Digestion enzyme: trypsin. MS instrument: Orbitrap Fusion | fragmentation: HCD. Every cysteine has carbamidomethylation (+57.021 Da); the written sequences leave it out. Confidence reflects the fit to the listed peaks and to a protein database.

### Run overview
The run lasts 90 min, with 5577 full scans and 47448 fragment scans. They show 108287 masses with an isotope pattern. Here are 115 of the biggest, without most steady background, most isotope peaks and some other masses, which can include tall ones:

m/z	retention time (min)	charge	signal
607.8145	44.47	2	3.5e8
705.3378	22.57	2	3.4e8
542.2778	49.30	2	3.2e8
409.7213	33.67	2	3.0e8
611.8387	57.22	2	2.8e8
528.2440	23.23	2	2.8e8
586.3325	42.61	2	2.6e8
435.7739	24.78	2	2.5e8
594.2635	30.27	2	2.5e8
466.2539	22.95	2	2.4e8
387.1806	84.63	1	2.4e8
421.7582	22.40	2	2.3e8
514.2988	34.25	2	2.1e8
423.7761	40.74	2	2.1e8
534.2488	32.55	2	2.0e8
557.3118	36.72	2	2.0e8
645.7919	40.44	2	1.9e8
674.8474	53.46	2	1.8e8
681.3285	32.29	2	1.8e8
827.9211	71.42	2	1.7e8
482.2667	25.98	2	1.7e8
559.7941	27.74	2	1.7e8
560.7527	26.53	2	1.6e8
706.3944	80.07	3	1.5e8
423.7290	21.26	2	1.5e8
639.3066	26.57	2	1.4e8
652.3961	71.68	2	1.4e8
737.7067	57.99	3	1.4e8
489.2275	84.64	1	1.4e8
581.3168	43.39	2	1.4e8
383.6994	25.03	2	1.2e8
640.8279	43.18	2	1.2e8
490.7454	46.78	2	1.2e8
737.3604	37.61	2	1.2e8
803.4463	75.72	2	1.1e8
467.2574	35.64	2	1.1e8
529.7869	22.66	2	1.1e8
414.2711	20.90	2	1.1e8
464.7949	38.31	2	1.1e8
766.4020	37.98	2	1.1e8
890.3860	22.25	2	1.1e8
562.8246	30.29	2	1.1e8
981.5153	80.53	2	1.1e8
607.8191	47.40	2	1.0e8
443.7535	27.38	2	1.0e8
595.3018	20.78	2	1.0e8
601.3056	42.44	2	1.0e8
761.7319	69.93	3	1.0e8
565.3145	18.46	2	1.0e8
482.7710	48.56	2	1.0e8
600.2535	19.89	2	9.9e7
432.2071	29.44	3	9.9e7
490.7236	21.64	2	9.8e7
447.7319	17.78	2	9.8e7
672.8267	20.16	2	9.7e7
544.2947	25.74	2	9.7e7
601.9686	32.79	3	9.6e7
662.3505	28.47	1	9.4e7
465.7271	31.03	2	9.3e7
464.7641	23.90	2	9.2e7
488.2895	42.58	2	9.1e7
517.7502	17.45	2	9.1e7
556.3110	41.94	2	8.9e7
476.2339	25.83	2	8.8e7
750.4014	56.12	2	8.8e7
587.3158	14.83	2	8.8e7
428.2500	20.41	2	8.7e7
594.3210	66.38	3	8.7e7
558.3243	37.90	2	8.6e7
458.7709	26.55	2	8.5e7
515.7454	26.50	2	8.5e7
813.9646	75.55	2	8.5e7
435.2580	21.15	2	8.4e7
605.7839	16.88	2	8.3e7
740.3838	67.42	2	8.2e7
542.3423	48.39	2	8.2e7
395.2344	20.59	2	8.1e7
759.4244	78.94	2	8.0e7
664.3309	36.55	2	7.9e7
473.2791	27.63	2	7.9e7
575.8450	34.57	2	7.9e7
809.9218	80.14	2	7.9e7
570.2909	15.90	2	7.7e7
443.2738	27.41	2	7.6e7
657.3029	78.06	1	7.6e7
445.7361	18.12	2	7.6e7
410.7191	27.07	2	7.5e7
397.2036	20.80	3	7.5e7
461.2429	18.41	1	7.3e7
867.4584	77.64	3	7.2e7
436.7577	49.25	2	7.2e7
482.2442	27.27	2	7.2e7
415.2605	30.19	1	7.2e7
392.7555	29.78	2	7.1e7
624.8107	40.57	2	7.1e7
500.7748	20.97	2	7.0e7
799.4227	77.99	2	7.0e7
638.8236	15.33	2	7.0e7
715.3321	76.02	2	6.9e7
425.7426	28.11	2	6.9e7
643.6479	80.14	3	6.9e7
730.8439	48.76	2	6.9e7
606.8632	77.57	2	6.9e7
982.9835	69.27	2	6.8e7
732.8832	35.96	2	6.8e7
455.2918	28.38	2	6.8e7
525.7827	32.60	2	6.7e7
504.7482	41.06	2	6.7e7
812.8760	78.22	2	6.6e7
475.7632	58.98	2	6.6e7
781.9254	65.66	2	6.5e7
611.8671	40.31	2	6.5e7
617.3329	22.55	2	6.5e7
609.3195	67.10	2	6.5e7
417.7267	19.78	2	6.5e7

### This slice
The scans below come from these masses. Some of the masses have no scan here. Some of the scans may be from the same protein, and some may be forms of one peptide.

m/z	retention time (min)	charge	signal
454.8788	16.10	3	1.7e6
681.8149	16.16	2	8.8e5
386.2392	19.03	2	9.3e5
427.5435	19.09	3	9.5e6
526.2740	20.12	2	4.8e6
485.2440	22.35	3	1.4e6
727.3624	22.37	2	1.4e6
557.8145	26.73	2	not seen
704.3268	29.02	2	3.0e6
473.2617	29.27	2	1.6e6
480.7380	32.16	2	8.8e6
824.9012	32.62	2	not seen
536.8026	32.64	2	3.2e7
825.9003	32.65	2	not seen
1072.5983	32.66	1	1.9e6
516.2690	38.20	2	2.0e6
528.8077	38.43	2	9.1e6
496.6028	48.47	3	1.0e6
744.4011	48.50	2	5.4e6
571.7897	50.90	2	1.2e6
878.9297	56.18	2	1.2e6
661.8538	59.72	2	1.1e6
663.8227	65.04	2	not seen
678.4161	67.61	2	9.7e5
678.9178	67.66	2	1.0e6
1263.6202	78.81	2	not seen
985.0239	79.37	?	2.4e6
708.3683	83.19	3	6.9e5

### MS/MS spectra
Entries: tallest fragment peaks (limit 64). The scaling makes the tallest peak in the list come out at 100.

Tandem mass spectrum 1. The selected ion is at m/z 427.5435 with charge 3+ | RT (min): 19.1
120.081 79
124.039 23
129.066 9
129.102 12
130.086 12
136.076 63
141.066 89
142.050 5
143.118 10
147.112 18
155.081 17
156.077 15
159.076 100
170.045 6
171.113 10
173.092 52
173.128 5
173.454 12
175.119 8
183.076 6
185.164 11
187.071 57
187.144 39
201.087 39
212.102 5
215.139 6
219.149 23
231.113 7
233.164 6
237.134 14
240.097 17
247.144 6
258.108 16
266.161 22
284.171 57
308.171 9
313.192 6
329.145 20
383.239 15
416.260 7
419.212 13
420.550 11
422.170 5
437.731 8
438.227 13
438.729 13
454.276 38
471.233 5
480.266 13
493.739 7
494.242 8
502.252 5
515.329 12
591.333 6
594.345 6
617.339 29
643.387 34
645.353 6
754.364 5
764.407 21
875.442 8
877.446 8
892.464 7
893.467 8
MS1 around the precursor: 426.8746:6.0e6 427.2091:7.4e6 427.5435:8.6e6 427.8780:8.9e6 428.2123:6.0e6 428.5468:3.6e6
What each peak is: no ion series assigned
Best candidate: not identified

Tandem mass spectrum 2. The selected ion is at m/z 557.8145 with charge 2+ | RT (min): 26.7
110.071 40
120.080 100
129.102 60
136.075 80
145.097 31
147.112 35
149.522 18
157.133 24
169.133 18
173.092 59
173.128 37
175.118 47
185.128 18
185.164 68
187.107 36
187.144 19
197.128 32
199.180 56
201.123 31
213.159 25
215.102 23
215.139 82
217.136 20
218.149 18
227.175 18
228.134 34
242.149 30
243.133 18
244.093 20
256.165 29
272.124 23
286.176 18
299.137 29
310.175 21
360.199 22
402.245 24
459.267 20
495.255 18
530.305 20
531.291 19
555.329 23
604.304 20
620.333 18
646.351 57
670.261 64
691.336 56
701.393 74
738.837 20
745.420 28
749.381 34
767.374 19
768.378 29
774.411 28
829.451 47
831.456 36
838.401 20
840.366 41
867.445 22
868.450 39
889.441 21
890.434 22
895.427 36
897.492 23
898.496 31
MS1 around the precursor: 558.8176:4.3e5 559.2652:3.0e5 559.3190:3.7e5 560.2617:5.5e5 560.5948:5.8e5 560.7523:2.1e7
What each peak is:
* 175.118 = y1+ +R
* 402.245 = y3+ +VQ
* 531.291 = y4+ +E
* 701.393 = y6+ +GL
* 829.451 = y7+ +Q
* 173.092 = b2+ +TA
* 286.176 = b3+ +I
* 145.097 = a2+
Best candidate: TAIQGLEVQR
Est. probability: 0.90

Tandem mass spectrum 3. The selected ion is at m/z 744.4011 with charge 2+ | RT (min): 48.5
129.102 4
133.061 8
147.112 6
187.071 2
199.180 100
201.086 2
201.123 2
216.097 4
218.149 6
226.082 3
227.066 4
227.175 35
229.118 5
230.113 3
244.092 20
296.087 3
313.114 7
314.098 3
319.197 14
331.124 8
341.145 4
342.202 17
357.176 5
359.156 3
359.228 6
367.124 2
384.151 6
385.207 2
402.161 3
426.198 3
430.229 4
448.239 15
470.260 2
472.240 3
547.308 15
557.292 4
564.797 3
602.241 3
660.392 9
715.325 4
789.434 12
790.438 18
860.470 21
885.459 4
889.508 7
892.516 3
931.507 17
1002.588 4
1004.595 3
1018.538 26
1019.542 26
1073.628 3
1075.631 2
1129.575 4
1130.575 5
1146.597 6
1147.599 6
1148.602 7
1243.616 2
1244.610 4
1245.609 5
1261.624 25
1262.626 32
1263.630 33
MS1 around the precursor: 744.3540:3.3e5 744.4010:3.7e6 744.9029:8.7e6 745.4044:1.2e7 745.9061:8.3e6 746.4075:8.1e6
What each peak is:
* 147.112 = y1+ +K
* 218.149 = y2+ +A
* 319.197 = y3+ +T
* 448.239 = y4+ +E
* 547.308 = y5+ +V
* 660.392 = y6+ +I
* 789.434 = y7+ +E
* 860.470 = y8+ +A
* 931.507 = y9+ +A
* 1018.538 = y10+ +S
* 1146.597 = y11+ +Q
* 1261.624 = y12+ +D
* 227.175 = b2+ +LI
* 342.202 = b3+ +D
* 470.260 = b4+ +Q
* 557.292 = b5+ +S
* 129.102 = y1-H2O+
* 201.123 = y2-NH3+
* 430.229 = y4-H2O+
* 1129.575 = y11-NH3+
* 564.797 = y11-H2O++
* 1243.616 = y12-H2O+
* 199.180 = a2+
* 201.086 = internal AE
* 216.097 = internal QS
* 229.118 = internal ID
* 230.113 = internal SAA
* 244.092 = internal DQ
* 313.114 = internal DQS-H2O
* 331.124 = internal DQS
* 357.176 = internal IDQ
* 359.156 = internal SAAE
* 385.207 = internal AAEI
* 402.161 = internal DQSA
* 1019.542 = y10+ isotope
* 1130.575 = y11-NH3+ isotope
* 1147.599 = y11+ isotope
* 1148.602 = y11+ 2nd isotope
* 1262.626 = y12+ isotope
* 1263.630 = y12+ 2nd isotope
Best candidate: LIDQSAAEIVETAK
Est. probability: 0.99

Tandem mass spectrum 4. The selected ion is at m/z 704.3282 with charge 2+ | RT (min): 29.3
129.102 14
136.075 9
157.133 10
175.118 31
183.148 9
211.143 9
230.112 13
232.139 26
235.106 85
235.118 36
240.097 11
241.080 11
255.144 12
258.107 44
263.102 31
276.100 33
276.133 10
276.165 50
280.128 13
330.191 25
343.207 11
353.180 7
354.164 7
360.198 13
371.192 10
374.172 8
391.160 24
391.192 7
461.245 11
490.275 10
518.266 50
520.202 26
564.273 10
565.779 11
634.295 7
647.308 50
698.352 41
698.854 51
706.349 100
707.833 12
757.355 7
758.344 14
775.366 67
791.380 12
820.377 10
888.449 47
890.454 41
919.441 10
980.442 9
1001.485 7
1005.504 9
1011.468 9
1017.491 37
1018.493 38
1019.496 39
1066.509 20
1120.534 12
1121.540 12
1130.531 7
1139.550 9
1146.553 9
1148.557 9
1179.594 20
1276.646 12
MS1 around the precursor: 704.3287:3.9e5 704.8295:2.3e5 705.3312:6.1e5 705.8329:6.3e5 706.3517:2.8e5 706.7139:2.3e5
What each peak is:
* 175.118 = y1+ +R
* 232.139 = y2+ +G
* 360.198 = y3+ +Q
* 461.245 = y4+ +T
* 518.266 = y5+ +G
* 647.308 = y6+ +E
* 775.366 = y7+ +Q
* 888.449 = y8+ +L
* 1017.491 = y9+ +E
* 263.102 = b2+ +DF
* 391.160 = b3+ +Q
* 520.202 = b4+ +E
* 757.355 = y7-H2O+
* 758.344 = y7-NH3+
* 564.273 = y10-H2O++
* 235.106 = a2+
* 353.180 = internal QEL-H2O
* 371.192 = internal QEL
* 1018.493 = y9+ isotope
* 1019.496 = y9+ 2nd isotope
Best candidate: DFQELQEGTQGR
Est. probability: 0.99

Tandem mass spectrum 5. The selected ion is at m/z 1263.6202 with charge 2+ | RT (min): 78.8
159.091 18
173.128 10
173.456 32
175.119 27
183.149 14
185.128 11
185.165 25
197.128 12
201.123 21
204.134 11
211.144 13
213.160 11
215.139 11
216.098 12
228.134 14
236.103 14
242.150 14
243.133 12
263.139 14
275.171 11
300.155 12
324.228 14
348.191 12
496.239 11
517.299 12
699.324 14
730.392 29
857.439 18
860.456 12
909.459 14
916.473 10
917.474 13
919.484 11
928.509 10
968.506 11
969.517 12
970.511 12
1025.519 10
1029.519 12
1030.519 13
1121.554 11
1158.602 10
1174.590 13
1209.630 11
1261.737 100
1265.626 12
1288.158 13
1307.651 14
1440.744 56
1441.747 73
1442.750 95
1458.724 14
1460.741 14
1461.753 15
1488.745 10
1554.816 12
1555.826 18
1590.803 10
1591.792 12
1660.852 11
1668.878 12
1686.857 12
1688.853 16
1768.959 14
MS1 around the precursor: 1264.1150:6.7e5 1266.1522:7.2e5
What each peak is:
* 204.134 = y2+ +GK
* 275.171 = y3+ +A
* 730.392 = y7+
* 916.473 = y8+ +W
* 201.123 = b2+ +TV
* 348.191 = b3+ +F
* 173.128 = a2+
* 159.091 = imm(W)
* 917.474 = y8+ isotope
Best candidate: TVFLDFQTDPTENVWPMVQAGK as its M+3 isotope
Est. probability: 0.75

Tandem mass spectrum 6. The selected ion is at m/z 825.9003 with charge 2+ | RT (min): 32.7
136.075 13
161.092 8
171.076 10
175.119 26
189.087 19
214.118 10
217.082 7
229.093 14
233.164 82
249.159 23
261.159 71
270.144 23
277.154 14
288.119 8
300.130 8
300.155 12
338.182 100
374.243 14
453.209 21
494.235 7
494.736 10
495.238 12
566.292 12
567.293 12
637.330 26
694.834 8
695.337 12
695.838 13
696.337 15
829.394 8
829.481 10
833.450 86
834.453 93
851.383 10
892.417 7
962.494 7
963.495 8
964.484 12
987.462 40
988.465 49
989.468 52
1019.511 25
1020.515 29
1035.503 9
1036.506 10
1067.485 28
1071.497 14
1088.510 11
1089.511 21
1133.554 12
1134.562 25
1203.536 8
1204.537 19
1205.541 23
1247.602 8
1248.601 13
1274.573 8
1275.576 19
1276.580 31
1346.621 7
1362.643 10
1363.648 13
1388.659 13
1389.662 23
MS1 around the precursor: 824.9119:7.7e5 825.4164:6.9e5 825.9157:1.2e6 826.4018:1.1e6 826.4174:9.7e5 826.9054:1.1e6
What each peak is:
* 175.119 = y1+ +R
* 338.182 = y2+ +Y
* 453.209 = y3+ +D
* 566.292 = y4+ +L
* 637.330 = y5+ +A
* 833.450 = y7+ +PV
* 962.494 = y8+ +E
* 1019.511 = y9+ +G
* 1133.554 = y10+ +N
* 1247.602 = y11+ +N
* 189.087 = b2+ +ST
* 171.076 = b2-H2O+
* 270.144 = b3-H2O+
* 161.092 = a2+
* 300.155 = internal ALD
* 136.075 = imm(Y)
* 567.293 = y4+ isotope
* 834.453 = y7+ isotope
* 963.495 = y8+ isotope
* 1020.515 = y9+ isotope
* 1134.562 = y10+ isotope
* 1248.601 = y11+ isotope
Best candidate: STVNNNGEPVALDYR as its M+2 isotope
Est. probability: 0.90
Other candidates: STVN[Deamidated]NNGEPVALDYR as its M+1 isotope [0.05]

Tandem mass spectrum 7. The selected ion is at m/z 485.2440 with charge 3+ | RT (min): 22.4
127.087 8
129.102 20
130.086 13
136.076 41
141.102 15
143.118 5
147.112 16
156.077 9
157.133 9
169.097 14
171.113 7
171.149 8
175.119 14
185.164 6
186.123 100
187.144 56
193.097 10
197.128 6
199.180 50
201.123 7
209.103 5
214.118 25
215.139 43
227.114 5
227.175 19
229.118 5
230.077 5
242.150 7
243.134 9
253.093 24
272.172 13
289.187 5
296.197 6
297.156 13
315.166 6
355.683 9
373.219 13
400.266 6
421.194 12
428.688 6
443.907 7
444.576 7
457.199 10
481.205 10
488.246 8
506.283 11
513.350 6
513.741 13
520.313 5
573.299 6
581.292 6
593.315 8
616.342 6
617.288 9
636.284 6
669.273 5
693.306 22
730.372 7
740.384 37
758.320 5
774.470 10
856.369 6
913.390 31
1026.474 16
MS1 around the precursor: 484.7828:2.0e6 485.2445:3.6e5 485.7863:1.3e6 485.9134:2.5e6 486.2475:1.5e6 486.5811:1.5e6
What each peak is:
* 156.077 = y1+ +H
* 227.114 = y2+ +A
* 421.194 = y4+ +GH
* 636.284 = y6+ +SQ
* 693.306 = y7+ +G
* 856.369 = y8+ +Y
* 428.688 = y8++
* 913.390 = y9+ +G
* 457.199 = y9++
* 1026.474 = y10+ +I
* 513.741 = y10++
* 214.118 = b2+ +NV
* 315.166 = b3+ +T
* 209.103 = y2-H2O+
* 297.156 = b3-H2O+
* 186.123 = a2+
* 136.076 = imm(Y)
Best candidate: NVTIIGYGSQGHAH
Est. probability: 0.99

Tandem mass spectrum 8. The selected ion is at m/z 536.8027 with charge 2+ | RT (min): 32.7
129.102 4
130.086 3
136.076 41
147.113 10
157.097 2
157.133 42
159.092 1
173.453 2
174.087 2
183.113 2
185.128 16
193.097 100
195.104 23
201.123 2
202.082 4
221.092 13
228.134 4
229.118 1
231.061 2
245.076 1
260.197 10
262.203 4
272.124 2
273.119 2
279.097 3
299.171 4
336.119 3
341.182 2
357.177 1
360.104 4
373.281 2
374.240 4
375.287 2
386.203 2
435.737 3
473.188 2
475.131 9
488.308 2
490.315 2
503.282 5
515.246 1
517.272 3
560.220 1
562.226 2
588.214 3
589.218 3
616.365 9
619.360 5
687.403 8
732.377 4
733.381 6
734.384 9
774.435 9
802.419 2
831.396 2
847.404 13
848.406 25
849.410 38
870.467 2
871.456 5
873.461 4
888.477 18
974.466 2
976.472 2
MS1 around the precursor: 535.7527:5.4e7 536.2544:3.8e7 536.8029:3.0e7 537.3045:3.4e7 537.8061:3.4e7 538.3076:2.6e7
What each peak is:
* 147.113 = y1+ +K
* 260.197 = y2+ +I
* 374.240 = y3+ +N
* 503.282 = y4+ +E
* 616.365 = y5+ +L
* 687.403 = y6+ +A
* 774.435 = y7+ +S
* 888.477 = y8+ +N
* 185.128 = b2+ +AL
* 299.171 = b3+ +N
* 386.203 = b4+ +S
* 129.102 = y1-H2O+
* 130.086 = y1-NH3+
* 870.467 = y8-H2O+
* 871.456 = y8-NH3+
* 435.737 = y8-H2O++
* 157.133 = a2+
* 273.119 = internal NSA
* 357.177 = internal LEN
Best candidate: ALNSALENIK
Est. probability: 0.99

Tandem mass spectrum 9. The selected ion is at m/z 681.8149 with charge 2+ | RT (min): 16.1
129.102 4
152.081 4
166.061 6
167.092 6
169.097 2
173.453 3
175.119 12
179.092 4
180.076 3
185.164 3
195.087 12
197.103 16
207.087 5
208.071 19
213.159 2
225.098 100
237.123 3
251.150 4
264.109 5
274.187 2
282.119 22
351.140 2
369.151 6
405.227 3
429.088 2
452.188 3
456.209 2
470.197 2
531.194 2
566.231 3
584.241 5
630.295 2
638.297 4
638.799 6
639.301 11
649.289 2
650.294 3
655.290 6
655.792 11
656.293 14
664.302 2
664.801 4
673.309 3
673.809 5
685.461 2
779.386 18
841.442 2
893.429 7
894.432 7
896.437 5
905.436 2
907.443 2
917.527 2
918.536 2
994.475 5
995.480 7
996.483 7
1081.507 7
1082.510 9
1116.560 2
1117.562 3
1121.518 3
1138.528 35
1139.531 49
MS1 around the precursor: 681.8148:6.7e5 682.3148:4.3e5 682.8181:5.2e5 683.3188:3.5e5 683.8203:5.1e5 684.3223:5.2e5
What each peak is:
* 175.119 = y1+ +R
* 274.187 = y2+ +V
* 405.227 = y3+ +M
* 779.386 = y6+ +PYN
* 893.429 = y7+ +N
* 994.475 = y8+ +T
* 1081.507 = y9+ +S
* 1138.528 = y10+ +G
* 638.297 = y11++ +H
* 225.098 = b2+ +SH
* 282.119 = b3+ +G
* 369.151 = b4+ +S
* 470.197 = b5+ +T
* 584.241 = b6+ +N
* 207.087 = b2-H2O+
* 264.109 = b3-H2O+
* 351.140 = b4-H2O+
* 452.188 = b5-H2O+
* 566.231 = b6-H2O+
* 197.103 = a2+
* 167.092 = internal HG-CO
* 195.087 = internal HG
* 1082.510 = y9+ isotope
* 1139.531 = y10+ isotope
Best candidate: SHGSTNPYNMVR
Est. probability: 0.99

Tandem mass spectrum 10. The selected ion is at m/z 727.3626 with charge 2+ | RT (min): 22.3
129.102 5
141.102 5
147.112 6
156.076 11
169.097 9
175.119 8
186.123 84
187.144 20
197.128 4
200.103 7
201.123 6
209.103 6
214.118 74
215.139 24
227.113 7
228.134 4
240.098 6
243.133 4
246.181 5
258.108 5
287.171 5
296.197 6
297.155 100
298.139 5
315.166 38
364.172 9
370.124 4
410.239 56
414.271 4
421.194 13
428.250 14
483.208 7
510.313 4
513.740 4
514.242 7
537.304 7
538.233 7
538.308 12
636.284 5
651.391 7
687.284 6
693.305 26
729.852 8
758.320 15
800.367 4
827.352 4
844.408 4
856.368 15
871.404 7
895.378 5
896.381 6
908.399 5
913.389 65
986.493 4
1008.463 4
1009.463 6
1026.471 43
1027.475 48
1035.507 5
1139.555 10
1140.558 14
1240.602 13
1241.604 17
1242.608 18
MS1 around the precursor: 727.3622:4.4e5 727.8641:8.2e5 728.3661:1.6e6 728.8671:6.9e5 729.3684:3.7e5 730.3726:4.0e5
Same neutral mass as scan 7, in a different charge state and at about the same time. The peaks in common include that scan's y2+, y4+, y6+, y7+, y8+, y9+, y10+ and y10++.
What each peak is:
* 156.076 = y1+ +H
* 227.113 = y2+ +A
* 364.172 = y3+ +H
* 421.194 = y4+ +G
* 636.284 = y6+ +SQ
* 693.305 = y7+ +G
* 856.368 = y8+ +Y
* 913.389 = y9+ +G
* 1026.471 = y10+ +I
* 513.740 = y10++
* 1139.555 = y11+ +I
* 1240.602 = y12+ +T
* 214.118 = b2+ +NV
* 315.166 = b3+ +T
* 428.250 = b4+ +I
* 209.103 = y2-H2O+
* 895.378 = y9-H2O+
* 1008.463 = y10-H2O+
* 297.155 = b3-H2O+
* 298.139 = b3-NH3+
* 410.239 = b4-H2O+
* 186.123 = a2+
* 287.171 = a3+
* 187.144 = internal TI-CO
* 197.128 = internal TI-H2O
* 201.123 = internal VT
* 215.139 = internal TI
* 1027.475 = y10+ isotope
* 1241.604 = y12+ isotope
* 1242.608 = y12+ 2nd isotope
Best candidate: NVTIIGYGSQGHAH
Est. probability: 0.99

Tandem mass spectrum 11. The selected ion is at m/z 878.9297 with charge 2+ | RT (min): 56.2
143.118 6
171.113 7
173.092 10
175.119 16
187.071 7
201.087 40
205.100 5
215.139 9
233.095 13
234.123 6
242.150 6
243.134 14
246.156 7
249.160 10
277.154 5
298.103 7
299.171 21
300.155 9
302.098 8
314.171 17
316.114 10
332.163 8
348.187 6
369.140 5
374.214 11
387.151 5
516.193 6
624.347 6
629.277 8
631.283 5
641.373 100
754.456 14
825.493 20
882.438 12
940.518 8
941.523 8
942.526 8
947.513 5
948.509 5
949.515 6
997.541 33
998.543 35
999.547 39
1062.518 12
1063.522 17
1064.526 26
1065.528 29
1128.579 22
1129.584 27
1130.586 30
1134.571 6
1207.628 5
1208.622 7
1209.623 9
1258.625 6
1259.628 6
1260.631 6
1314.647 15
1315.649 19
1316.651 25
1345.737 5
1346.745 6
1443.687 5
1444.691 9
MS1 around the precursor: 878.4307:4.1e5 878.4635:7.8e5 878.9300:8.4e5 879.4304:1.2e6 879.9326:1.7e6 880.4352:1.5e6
What each peak is:
* 175.119 = y1+ +R
* 246.156 = y2+ +A
* 374.214 = y3+ +Q
* 641.373 = y6+ +PGL
* 754.456 = y7+ +L
* 825.493 = y8+ +A
* 940.518 = y9+ +D
* 997.541 = y10+ +G
* 1128.579 = y11+ +M
* 1314.647 = y13+ +GE
* 1443.687 = y14+ +E
* 201.087 = b2+ +AE
* 314.171 = b3+ +I
* 629.277 = b6+ +EGE
* 624.347 = y6-NH3+
* 173.092 = a2+
* 298.103 = internal EGE-H2O
* 299.171 = internal GLQ
* 300.155 = internal IEG
* 316.114 = internal EGE
* 941.523 = y9+ isotope
* 942.526 = y9+ 2nd isotope
* 998.543 = y10+ isotope
* 999.547 = y10+ 2nd isotope
* 1129.584 = y11+ isotope
* 1130.586 = y11+ 2nd isotope
* 1315.649 = y13+ isotope
* 1316.651 = y13+ 2nd isotope
Best candidate: AEIEGEMGDALPGLQAR
Est. probability: 0.99

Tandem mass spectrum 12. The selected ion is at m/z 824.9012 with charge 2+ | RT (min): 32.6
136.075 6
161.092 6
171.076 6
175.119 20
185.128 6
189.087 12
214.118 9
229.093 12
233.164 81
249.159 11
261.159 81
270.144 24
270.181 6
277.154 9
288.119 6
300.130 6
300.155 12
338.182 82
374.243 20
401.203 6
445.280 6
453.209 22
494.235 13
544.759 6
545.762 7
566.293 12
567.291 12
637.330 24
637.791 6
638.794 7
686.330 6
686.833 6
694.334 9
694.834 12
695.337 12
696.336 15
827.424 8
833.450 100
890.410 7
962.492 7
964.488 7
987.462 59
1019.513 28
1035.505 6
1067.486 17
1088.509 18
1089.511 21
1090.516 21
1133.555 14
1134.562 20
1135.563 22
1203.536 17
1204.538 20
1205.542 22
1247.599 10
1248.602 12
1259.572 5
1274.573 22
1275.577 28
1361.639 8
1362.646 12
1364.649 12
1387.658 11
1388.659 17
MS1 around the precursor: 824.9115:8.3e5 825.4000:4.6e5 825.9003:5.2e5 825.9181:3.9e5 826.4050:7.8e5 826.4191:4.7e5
What each peak is:
* 175.119 = y1+ +R
* 338.182 = y2+ +Y
* 453.209 = y3+ +D
* 566.293 = y4+ +L
* 637.330 = y5+ +A
* 833.450 = y7+ +PV
* 962.492 = y8+ +E
* 1019.513 = y9+ +G
* 1133.555 = y10+ +N
* 1247.599 = y11+ +N
* 1361.639 = y12+ +N
* 189.087 = b2+ +ST
* 171.076 = b2-H2O+
* 270.144 = b3-H2O+
* 161.092 = a2+
* 300.155 = internal ALD
* 136.075 = imm(Y)
* 1248.602 = y11+ isotope
* 1362.646 = y12+ isotope
Best candidate: STVNNNGEPVALDYR
Est. probability: 0.99

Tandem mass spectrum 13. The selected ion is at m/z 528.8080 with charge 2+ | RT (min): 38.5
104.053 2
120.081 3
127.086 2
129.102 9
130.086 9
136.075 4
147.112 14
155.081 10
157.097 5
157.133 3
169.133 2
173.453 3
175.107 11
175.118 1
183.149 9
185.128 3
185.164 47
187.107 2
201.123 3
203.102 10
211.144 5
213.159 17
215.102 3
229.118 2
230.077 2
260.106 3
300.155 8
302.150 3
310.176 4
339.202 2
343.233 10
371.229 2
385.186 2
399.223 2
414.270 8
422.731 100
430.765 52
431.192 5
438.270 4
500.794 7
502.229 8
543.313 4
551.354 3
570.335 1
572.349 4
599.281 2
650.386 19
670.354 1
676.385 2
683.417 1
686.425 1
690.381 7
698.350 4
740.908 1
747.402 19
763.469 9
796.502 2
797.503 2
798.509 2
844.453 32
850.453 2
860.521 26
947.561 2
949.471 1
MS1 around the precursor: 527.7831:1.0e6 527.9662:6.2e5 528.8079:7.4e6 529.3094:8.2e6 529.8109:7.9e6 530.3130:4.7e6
What each peak is:
* 147.112 = y1+ +K
* 343.233 = y3+ +PV
* 414.270 = y4+ +A
* 543.313 = y5+ +E
* 690.381 = y6+ +F
* 747.402 = y7+ +G
* 844.453 = y8+ +P
* 422.731 = y8++
* 213.159 = b2+ +LV
* 129.102 = y1-H2O+
* 130.086 = y1-NH3+
* 185.164 = a2+
* 127.086 = internal PG-CO
* 155.081 = internal PG
* 302.150 = internal PGF
* 431.192 = internal PGFE
* 502.229 = internal PGFEA
* 599.281 = internal PGFEAP
* 120.081 = imm(F)
Best candidate: LVPGFEAPVK
Est. probability: 0.99

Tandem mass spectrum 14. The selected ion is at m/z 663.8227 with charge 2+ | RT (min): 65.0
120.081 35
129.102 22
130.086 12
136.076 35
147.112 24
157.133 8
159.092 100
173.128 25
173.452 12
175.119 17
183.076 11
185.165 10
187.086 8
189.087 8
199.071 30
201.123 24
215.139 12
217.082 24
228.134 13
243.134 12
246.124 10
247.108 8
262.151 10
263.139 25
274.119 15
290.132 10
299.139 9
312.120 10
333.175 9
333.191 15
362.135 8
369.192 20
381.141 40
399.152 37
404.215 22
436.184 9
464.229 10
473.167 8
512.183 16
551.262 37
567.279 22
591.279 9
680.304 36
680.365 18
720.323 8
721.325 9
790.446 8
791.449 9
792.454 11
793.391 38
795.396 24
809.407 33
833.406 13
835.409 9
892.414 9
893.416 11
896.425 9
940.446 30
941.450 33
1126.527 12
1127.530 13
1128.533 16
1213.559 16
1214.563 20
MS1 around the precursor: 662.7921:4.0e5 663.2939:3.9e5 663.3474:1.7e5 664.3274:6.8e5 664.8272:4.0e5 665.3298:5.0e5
What each peak is:
* 147.112 = y1+ +K
* 333.175 = y3+ +GE
* 404.215 = y4+ +A
* 567.279 = y5+ +Y
* 680.365 = y6+ +I
* 809.407 = y7+ +E
* 940.446 = y8+ +M
* 1126.527 = y9+ +W
* 1213.559 = y10+ +S
* 201.123 = b2+ +IS
* 129.102 = y1-H2O+
* 130.086 = y1-NH3+
* 369.192 = b3-H2O+
* 173.128 = a2+
* 136.076 = imm(Y)
* 159.092 = imm(W)
* 941.450 = y8+ isotope
* 1127.530 = y9+ isotope
* 1128.533 = y9+ 2nd isotope
* 1214.563 = y10+ isotope
Best candidate: ISWMEIYAGEK
Est. probability: 0.99

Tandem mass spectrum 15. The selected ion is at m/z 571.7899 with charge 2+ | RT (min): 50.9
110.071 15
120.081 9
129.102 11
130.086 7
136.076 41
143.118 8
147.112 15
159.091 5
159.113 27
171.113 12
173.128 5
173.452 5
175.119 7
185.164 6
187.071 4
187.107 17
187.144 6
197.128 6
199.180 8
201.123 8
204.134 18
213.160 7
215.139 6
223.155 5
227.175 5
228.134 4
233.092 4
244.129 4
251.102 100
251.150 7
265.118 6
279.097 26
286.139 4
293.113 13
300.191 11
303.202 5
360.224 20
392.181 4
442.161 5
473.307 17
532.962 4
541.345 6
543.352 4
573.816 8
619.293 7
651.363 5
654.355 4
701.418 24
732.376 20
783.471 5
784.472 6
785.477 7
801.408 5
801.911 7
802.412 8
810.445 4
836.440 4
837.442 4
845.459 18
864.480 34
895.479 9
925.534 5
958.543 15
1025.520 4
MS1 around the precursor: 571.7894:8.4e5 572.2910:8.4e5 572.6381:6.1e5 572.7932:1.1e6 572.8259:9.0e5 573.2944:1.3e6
What each peak is:
* 147.112 = y1+ +K
* 204.134 = y2+ +G
* 303.202 = y3+ +V
* 360.224 = y4+ +G
* 473.307 = y5+ +L
* 701.418 = y7+ +EV
* 864.480 = y8+ +Y
* 279.097 = b2+ +DY
* 442.161 = b3+ +Y
* 129.102 = y1-H2O+
* 130.086 = y1-NH3+
* 187.107 = y2-NH3+
* 251.102 = a2+
* 143.118 = internal LG-CO
* 171.113 = internal LG
* 185.164 = internal VL-CO
* 213.160 = internal VL
* 265.118 = internal YE-CO
* 293.113 = internal YE
* 392.181 = internal YEV
* 136.076 = imm(Y)
Best candidate: DYYEVLGVGK
Est. probability: 0.99

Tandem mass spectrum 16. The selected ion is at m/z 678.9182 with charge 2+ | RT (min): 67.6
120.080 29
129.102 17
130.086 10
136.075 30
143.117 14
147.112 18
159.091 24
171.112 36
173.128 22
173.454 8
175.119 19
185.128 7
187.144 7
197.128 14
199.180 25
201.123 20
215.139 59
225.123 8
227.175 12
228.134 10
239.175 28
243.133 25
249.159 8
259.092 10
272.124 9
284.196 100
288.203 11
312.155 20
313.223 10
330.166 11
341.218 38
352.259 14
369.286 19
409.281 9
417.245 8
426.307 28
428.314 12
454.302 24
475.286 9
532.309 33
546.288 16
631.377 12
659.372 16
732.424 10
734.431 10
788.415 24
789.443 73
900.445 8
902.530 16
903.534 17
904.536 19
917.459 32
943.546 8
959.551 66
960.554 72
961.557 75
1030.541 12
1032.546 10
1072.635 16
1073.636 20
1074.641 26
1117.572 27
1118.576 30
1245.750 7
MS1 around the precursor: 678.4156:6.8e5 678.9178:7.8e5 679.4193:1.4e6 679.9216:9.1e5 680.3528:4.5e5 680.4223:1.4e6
What each peak is:
* 147.112 = y1+ +K
* 475.286 = y5+
* 532.309 = y6+ +G
* 631.377 = y7+ +V
* 732.424 = y8+ +T
* 789.443 = y9+ +G
* 902.530 = y10+ +L
* 959.551 = y11+ +G
* 1072.635 = y12+ +L
* 171.112 = b2+ +IG
* 284.196 = b3+ +L
* 454.302 = b5+ +LG
* 129.102 = y1-H2O+
* 130.086 = y1-NH3+
* 143.117 = a2+
* 426.307 = a5+
* 228.134 = internal GLG
* 341.218 = internal GLLG
* 903.534 = y10+ isotope
* 904.536 = y10+ 2nd isotope
* 960.554 = y11+ isotope
* 961.557 = y11+ 2nd isotope
* 1073.636 = y12+ isotope
* 1074.641 = y12+ 2nd isotope
Best candidate: IGLLGLGTVGGGTLK as its M+1 isotope
Est. probability: 0.99

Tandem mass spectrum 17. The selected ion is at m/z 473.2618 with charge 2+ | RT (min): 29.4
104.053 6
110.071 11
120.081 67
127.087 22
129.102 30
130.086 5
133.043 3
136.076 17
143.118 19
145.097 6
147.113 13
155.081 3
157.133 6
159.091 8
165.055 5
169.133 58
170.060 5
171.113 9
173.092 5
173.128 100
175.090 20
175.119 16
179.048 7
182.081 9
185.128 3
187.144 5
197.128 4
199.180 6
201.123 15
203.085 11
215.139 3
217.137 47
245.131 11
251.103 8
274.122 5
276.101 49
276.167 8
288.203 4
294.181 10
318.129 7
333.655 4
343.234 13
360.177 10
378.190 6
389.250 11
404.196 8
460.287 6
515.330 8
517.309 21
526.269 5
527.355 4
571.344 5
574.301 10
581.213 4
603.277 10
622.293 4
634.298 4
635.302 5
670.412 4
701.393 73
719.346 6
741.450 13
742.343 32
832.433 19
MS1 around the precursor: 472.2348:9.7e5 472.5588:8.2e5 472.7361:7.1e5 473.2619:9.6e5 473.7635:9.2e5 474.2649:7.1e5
What each peak is:
* 175.119 = y1+ +R
* 288.203 = y2+ +L
* 515.330 = y4+ +QV
* 701.393 = y6+ +GE
* 832.433 = y7+ +M
* 245.131 = b2+ +LM
* 217.137 = a2+
* 104.053 = imm(M)
Best candidate: LMGEQVLR
Est. probability: 0.99
Probably co-isolated: AMAVIDPVK, charge 2, m/z 472.27; its peaks: y1+ 147.113, b2+ 203.085, b3+ 274.122, y3+ 343.234, y5+ 571.344, y6+ 670.412, y7+ 741.450

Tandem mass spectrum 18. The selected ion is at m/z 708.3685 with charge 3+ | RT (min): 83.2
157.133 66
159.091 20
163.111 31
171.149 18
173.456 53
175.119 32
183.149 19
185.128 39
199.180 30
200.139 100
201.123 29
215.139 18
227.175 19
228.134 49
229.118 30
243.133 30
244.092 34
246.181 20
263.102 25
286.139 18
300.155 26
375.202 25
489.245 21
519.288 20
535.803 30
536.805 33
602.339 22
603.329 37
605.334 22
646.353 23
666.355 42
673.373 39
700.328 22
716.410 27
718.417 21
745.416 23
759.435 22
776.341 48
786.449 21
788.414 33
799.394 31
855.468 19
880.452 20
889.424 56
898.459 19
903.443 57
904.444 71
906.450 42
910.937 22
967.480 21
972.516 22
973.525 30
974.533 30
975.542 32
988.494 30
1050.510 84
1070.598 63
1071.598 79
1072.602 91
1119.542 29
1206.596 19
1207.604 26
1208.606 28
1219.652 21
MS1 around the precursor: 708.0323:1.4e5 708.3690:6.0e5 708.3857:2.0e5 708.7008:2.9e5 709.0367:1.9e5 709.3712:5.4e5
What each peak is:
* 246.181 = y2+ +VK
* 788.414 = y7+
* 903.443 = y8+ +D
* 1050.510 = y9+ +F
* 1206.596 = y11+ +GV
* 228.134 = b2+ +NI
* 375.202 = b3+ +F
* 489.245 = b4+ +N
* 673.373 = b6+ +IA
* 786.449 = b7+ +I
* 972.516 = b9+ +EG
* 898.459 = b8-NH3+
* 200.139 = a2+
* 286.139 = internal EGV
* 300.155 = internal IEG
* 904.444 = y8+ isotope
* 973.525 = b9+ isotope
* 974.533 = b9+ 2nd isotope
* 975.542 = b9+ 3rd isotope
* 1207.604 = y11+ isotope
* 1208.606 = y11+ 2nd isotope
Best candidate: NIFNIAIEGVFDDAQDIVK as its M+2 isotope
Est. probability: 0.99

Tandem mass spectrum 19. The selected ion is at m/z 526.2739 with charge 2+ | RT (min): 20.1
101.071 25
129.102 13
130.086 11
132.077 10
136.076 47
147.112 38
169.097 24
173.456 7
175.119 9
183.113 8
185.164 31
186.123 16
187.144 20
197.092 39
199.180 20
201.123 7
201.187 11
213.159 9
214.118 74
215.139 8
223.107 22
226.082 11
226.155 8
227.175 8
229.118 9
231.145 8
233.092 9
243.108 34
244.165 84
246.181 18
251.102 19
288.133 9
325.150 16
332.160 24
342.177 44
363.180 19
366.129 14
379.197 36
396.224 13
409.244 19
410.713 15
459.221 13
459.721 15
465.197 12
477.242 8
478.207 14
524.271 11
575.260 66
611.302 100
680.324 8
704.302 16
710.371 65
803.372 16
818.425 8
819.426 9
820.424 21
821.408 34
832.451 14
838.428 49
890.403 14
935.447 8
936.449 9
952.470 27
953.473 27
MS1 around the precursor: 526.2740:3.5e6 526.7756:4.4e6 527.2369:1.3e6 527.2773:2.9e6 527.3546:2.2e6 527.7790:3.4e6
What each peak is:
* 147.112 = y1+ +K
* 246.181 = y2+ +V
* 409.244 = y3+ +Y
* 524.271 = y4+ +D
* 611.302 = y5+ +S
* 710.371 = y6+ +V
* 838.428 = y7+ +Q
* 952.470 = y8+ +N
* 214.118 = b2+ +VN
* 342.177 = b3+ +Q
* 129.102 = y1-H2O+
* 130.086 = y1-NH3+
* 820.424 = y7-H2O+
* 821.408 = y7-NH3+
* 410.713 = y7-H2O++
* 935.447 = y8-NH3+
* 197.092 = b2-NH3+
* 325.150 = b3-NH3+
* 186.123 = a2+
* 243.108 = internal NQ
* 366.129 = internal SDY
* 465.197 = internal VSDY
* 101.071 = imm(Q)
* 136.076 = imm(Y)
* 953.473 = y8+ isotope
Best candidate: VNQVSDYVK
Est. probability: 0.99

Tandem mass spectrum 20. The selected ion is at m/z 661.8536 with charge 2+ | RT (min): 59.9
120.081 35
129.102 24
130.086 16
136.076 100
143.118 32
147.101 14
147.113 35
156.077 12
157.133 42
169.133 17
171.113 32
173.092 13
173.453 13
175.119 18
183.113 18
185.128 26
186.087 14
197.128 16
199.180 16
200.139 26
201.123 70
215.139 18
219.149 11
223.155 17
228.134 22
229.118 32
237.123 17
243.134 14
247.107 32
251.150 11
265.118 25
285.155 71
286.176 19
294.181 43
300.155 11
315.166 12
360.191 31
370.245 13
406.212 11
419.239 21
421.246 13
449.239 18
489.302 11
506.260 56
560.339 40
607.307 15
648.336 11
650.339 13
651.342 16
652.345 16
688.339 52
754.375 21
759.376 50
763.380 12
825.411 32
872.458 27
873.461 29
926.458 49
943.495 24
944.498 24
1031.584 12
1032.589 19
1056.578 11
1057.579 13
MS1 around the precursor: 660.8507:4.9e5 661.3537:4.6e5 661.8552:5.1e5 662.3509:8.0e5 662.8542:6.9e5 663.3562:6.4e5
What each peak is:
* 175.119 = y1+ +R
* 419.239 = y3+ +FP
* 688.339 = y6+ +PGD
* 759.376 = y7+ +A
* 872.458 = y8+ +I
* 943.495 = y9+ +A
* 1056.578 = y10+ +L
* 265.118 = b2+ +YT
* 449.239 = b4+ +LA
* 247.107 = b2-H2O+
* 360.191 = b3-H2O+
* 237.123 = a2+
* 421.246 = a4+
* 286.176 = internal TLA
* 120.081 = imm(F)
* 136.076 = imm(Y)
* 873.461 = y8+ isotope
* 944.498 = y9+ isotope
* 1057.579 = y10+ isotope
Best candidate: YTLAIAPGDFPR as its M+2 isotope
Est. probability: 0.99

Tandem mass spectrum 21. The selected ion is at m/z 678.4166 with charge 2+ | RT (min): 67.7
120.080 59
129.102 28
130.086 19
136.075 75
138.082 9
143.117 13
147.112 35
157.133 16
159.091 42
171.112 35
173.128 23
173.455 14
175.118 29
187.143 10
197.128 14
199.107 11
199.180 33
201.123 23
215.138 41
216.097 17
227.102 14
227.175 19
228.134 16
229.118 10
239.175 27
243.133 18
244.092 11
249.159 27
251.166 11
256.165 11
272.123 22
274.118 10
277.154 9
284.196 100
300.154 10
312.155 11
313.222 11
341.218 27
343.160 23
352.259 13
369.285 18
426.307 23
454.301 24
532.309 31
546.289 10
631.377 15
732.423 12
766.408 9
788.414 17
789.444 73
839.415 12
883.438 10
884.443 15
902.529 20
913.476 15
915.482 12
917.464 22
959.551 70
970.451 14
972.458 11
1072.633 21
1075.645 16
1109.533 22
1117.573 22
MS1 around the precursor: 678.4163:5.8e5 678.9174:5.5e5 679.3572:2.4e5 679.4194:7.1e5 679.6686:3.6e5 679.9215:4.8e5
What each peak is:
* 147.112 = y1+ +K
* 532.309 = y6+
* 631.377 = y7+ +V
* 732.423 = y8+ +T
* 789.444 = y9+ +G
* 902.529 = y10+ +L
* 959.551 = y11+ +G
* 1072.633 = y12+ +L
* 171.112 = b2+ +IG
* 284.196 = b3+ +L
* 454.301 = b5+ +LG
* 129.102 = y1-H2O+
* 130.086 = y1-NH3+
* 143.117 = a2+
* 426.307 = a5+
* 216.097 = internal GGT
* 228.134 = internal GLG
* 341.218 = internal GLLG
Best candidate: IGLLGLGTVGGGTLK
Est. probability: 0.99

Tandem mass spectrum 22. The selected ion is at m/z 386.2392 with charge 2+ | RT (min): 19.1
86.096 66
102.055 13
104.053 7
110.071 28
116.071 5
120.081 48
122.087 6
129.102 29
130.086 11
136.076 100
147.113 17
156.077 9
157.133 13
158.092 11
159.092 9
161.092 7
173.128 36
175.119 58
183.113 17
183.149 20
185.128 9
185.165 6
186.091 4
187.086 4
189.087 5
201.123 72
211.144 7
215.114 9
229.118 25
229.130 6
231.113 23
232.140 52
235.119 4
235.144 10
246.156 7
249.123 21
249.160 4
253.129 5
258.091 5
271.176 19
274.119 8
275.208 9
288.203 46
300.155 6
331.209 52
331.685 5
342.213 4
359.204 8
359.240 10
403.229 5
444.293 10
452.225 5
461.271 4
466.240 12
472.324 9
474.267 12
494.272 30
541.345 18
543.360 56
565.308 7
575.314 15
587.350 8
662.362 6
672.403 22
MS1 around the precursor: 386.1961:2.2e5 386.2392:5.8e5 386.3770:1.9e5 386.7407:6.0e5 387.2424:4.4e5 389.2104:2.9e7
What each peak is:
* 175.119 = y1+ +R
* 246.156 = y2+ +A
* 359.240 = y3+ +L
* 472.324 = y4+ +L
* 543.360 = y5+ +A
* 672.403 = y6+ +E
* 229.118 = b2+ +VE
* 300.155 = b3+ +A
* 158.092 = y1-NH3+
* 229.130 = y2-NH3+
* 342.213 = y3-NH3+
* 201.123 = a2+
* 86.096 = imm(L/I)
* 102.055 = imm(E)
Best candidate: VEALLAR
Est. probability: 0.95

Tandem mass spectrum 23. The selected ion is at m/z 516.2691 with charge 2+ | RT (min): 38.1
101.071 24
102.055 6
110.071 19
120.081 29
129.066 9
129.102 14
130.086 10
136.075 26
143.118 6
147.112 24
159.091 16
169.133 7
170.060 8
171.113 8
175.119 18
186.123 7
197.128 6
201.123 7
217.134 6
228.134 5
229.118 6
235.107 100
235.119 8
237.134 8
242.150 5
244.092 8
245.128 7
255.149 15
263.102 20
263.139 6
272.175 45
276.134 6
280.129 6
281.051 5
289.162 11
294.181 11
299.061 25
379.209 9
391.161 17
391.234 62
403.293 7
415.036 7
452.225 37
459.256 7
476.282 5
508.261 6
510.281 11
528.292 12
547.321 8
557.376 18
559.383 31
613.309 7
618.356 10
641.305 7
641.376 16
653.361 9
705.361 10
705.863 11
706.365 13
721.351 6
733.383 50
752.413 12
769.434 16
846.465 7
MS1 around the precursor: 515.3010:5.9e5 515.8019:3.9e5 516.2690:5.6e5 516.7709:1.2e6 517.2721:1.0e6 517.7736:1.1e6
What each peak is:
* 147.112 = y1+ +K
* 294.181 = y2+ +F
* 391.234 = y3+ +P
* 528.292 = y4+ +H
* 641.376 = y5+ +L
* 769.434 = y6+ +Q
* 263.102 = b2+ +DF
* 391.161 = b3+ +Q
* 641.305 = b5+ +LH
* 129.102 = y1-H2O+
* 130.086 = y1-NH3+
* 510.281 = y4-H2O+
* 752.413 = y6-NH3+
* 235.107 = a2+
* 613.309 = a5+
* 379.209 = internal QLH
* 101.071 = imm(Q)
* 110.071 = imm(H)
* 120.081 = imm(F)
Best candidate: DFQLHPFK
Est. probability: 0.99

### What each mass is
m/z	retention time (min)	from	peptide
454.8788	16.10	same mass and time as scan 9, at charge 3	SHGSTNPYNMVR
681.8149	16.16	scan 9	SHGSTNPYNMVR
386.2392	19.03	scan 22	VEALLAR
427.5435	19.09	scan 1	unlabelled
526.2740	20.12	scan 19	VNQVSDYVK
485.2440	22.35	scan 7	NVTIIGYGSQGHAH
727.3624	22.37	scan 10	NVTIIGYGSQGHAH
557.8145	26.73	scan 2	TAIQGLEVQR
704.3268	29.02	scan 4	DFQELQEGTQGR
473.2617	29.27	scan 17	LMGEQVLR
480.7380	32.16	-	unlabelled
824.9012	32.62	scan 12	STVNNNGEPVALDYR
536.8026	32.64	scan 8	ALNSALENIK
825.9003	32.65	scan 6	STVNNNGEPVALDYR as its M+2 isotope
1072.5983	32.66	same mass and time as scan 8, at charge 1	ALNSALENIK
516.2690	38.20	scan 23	DFQLHPFK
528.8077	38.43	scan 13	LVPGFEAPVK
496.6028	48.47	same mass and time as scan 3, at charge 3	LIDQSAAEIVETAK
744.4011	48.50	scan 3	LIDQSAAEIVETAK
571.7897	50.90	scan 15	DYYEVLGVGK
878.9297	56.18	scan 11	AEIEGEMGDALPGLQAR
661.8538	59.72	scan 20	YTLAIAPGDFPR as its M+2 isotope
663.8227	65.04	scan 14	ISWMEIYAGEK
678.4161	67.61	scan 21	IGLLGLGTVGGGTLK
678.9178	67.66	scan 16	IGLLGLGTVGGGTLK as its M+1 isotope
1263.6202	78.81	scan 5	TVFLDFQTDPTENVWPMVQAGK as its M+3 isotope (uncertain)
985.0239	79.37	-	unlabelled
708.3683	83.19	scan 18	NIFNIAIEGVFDDAQDIVK as its M+2 isotope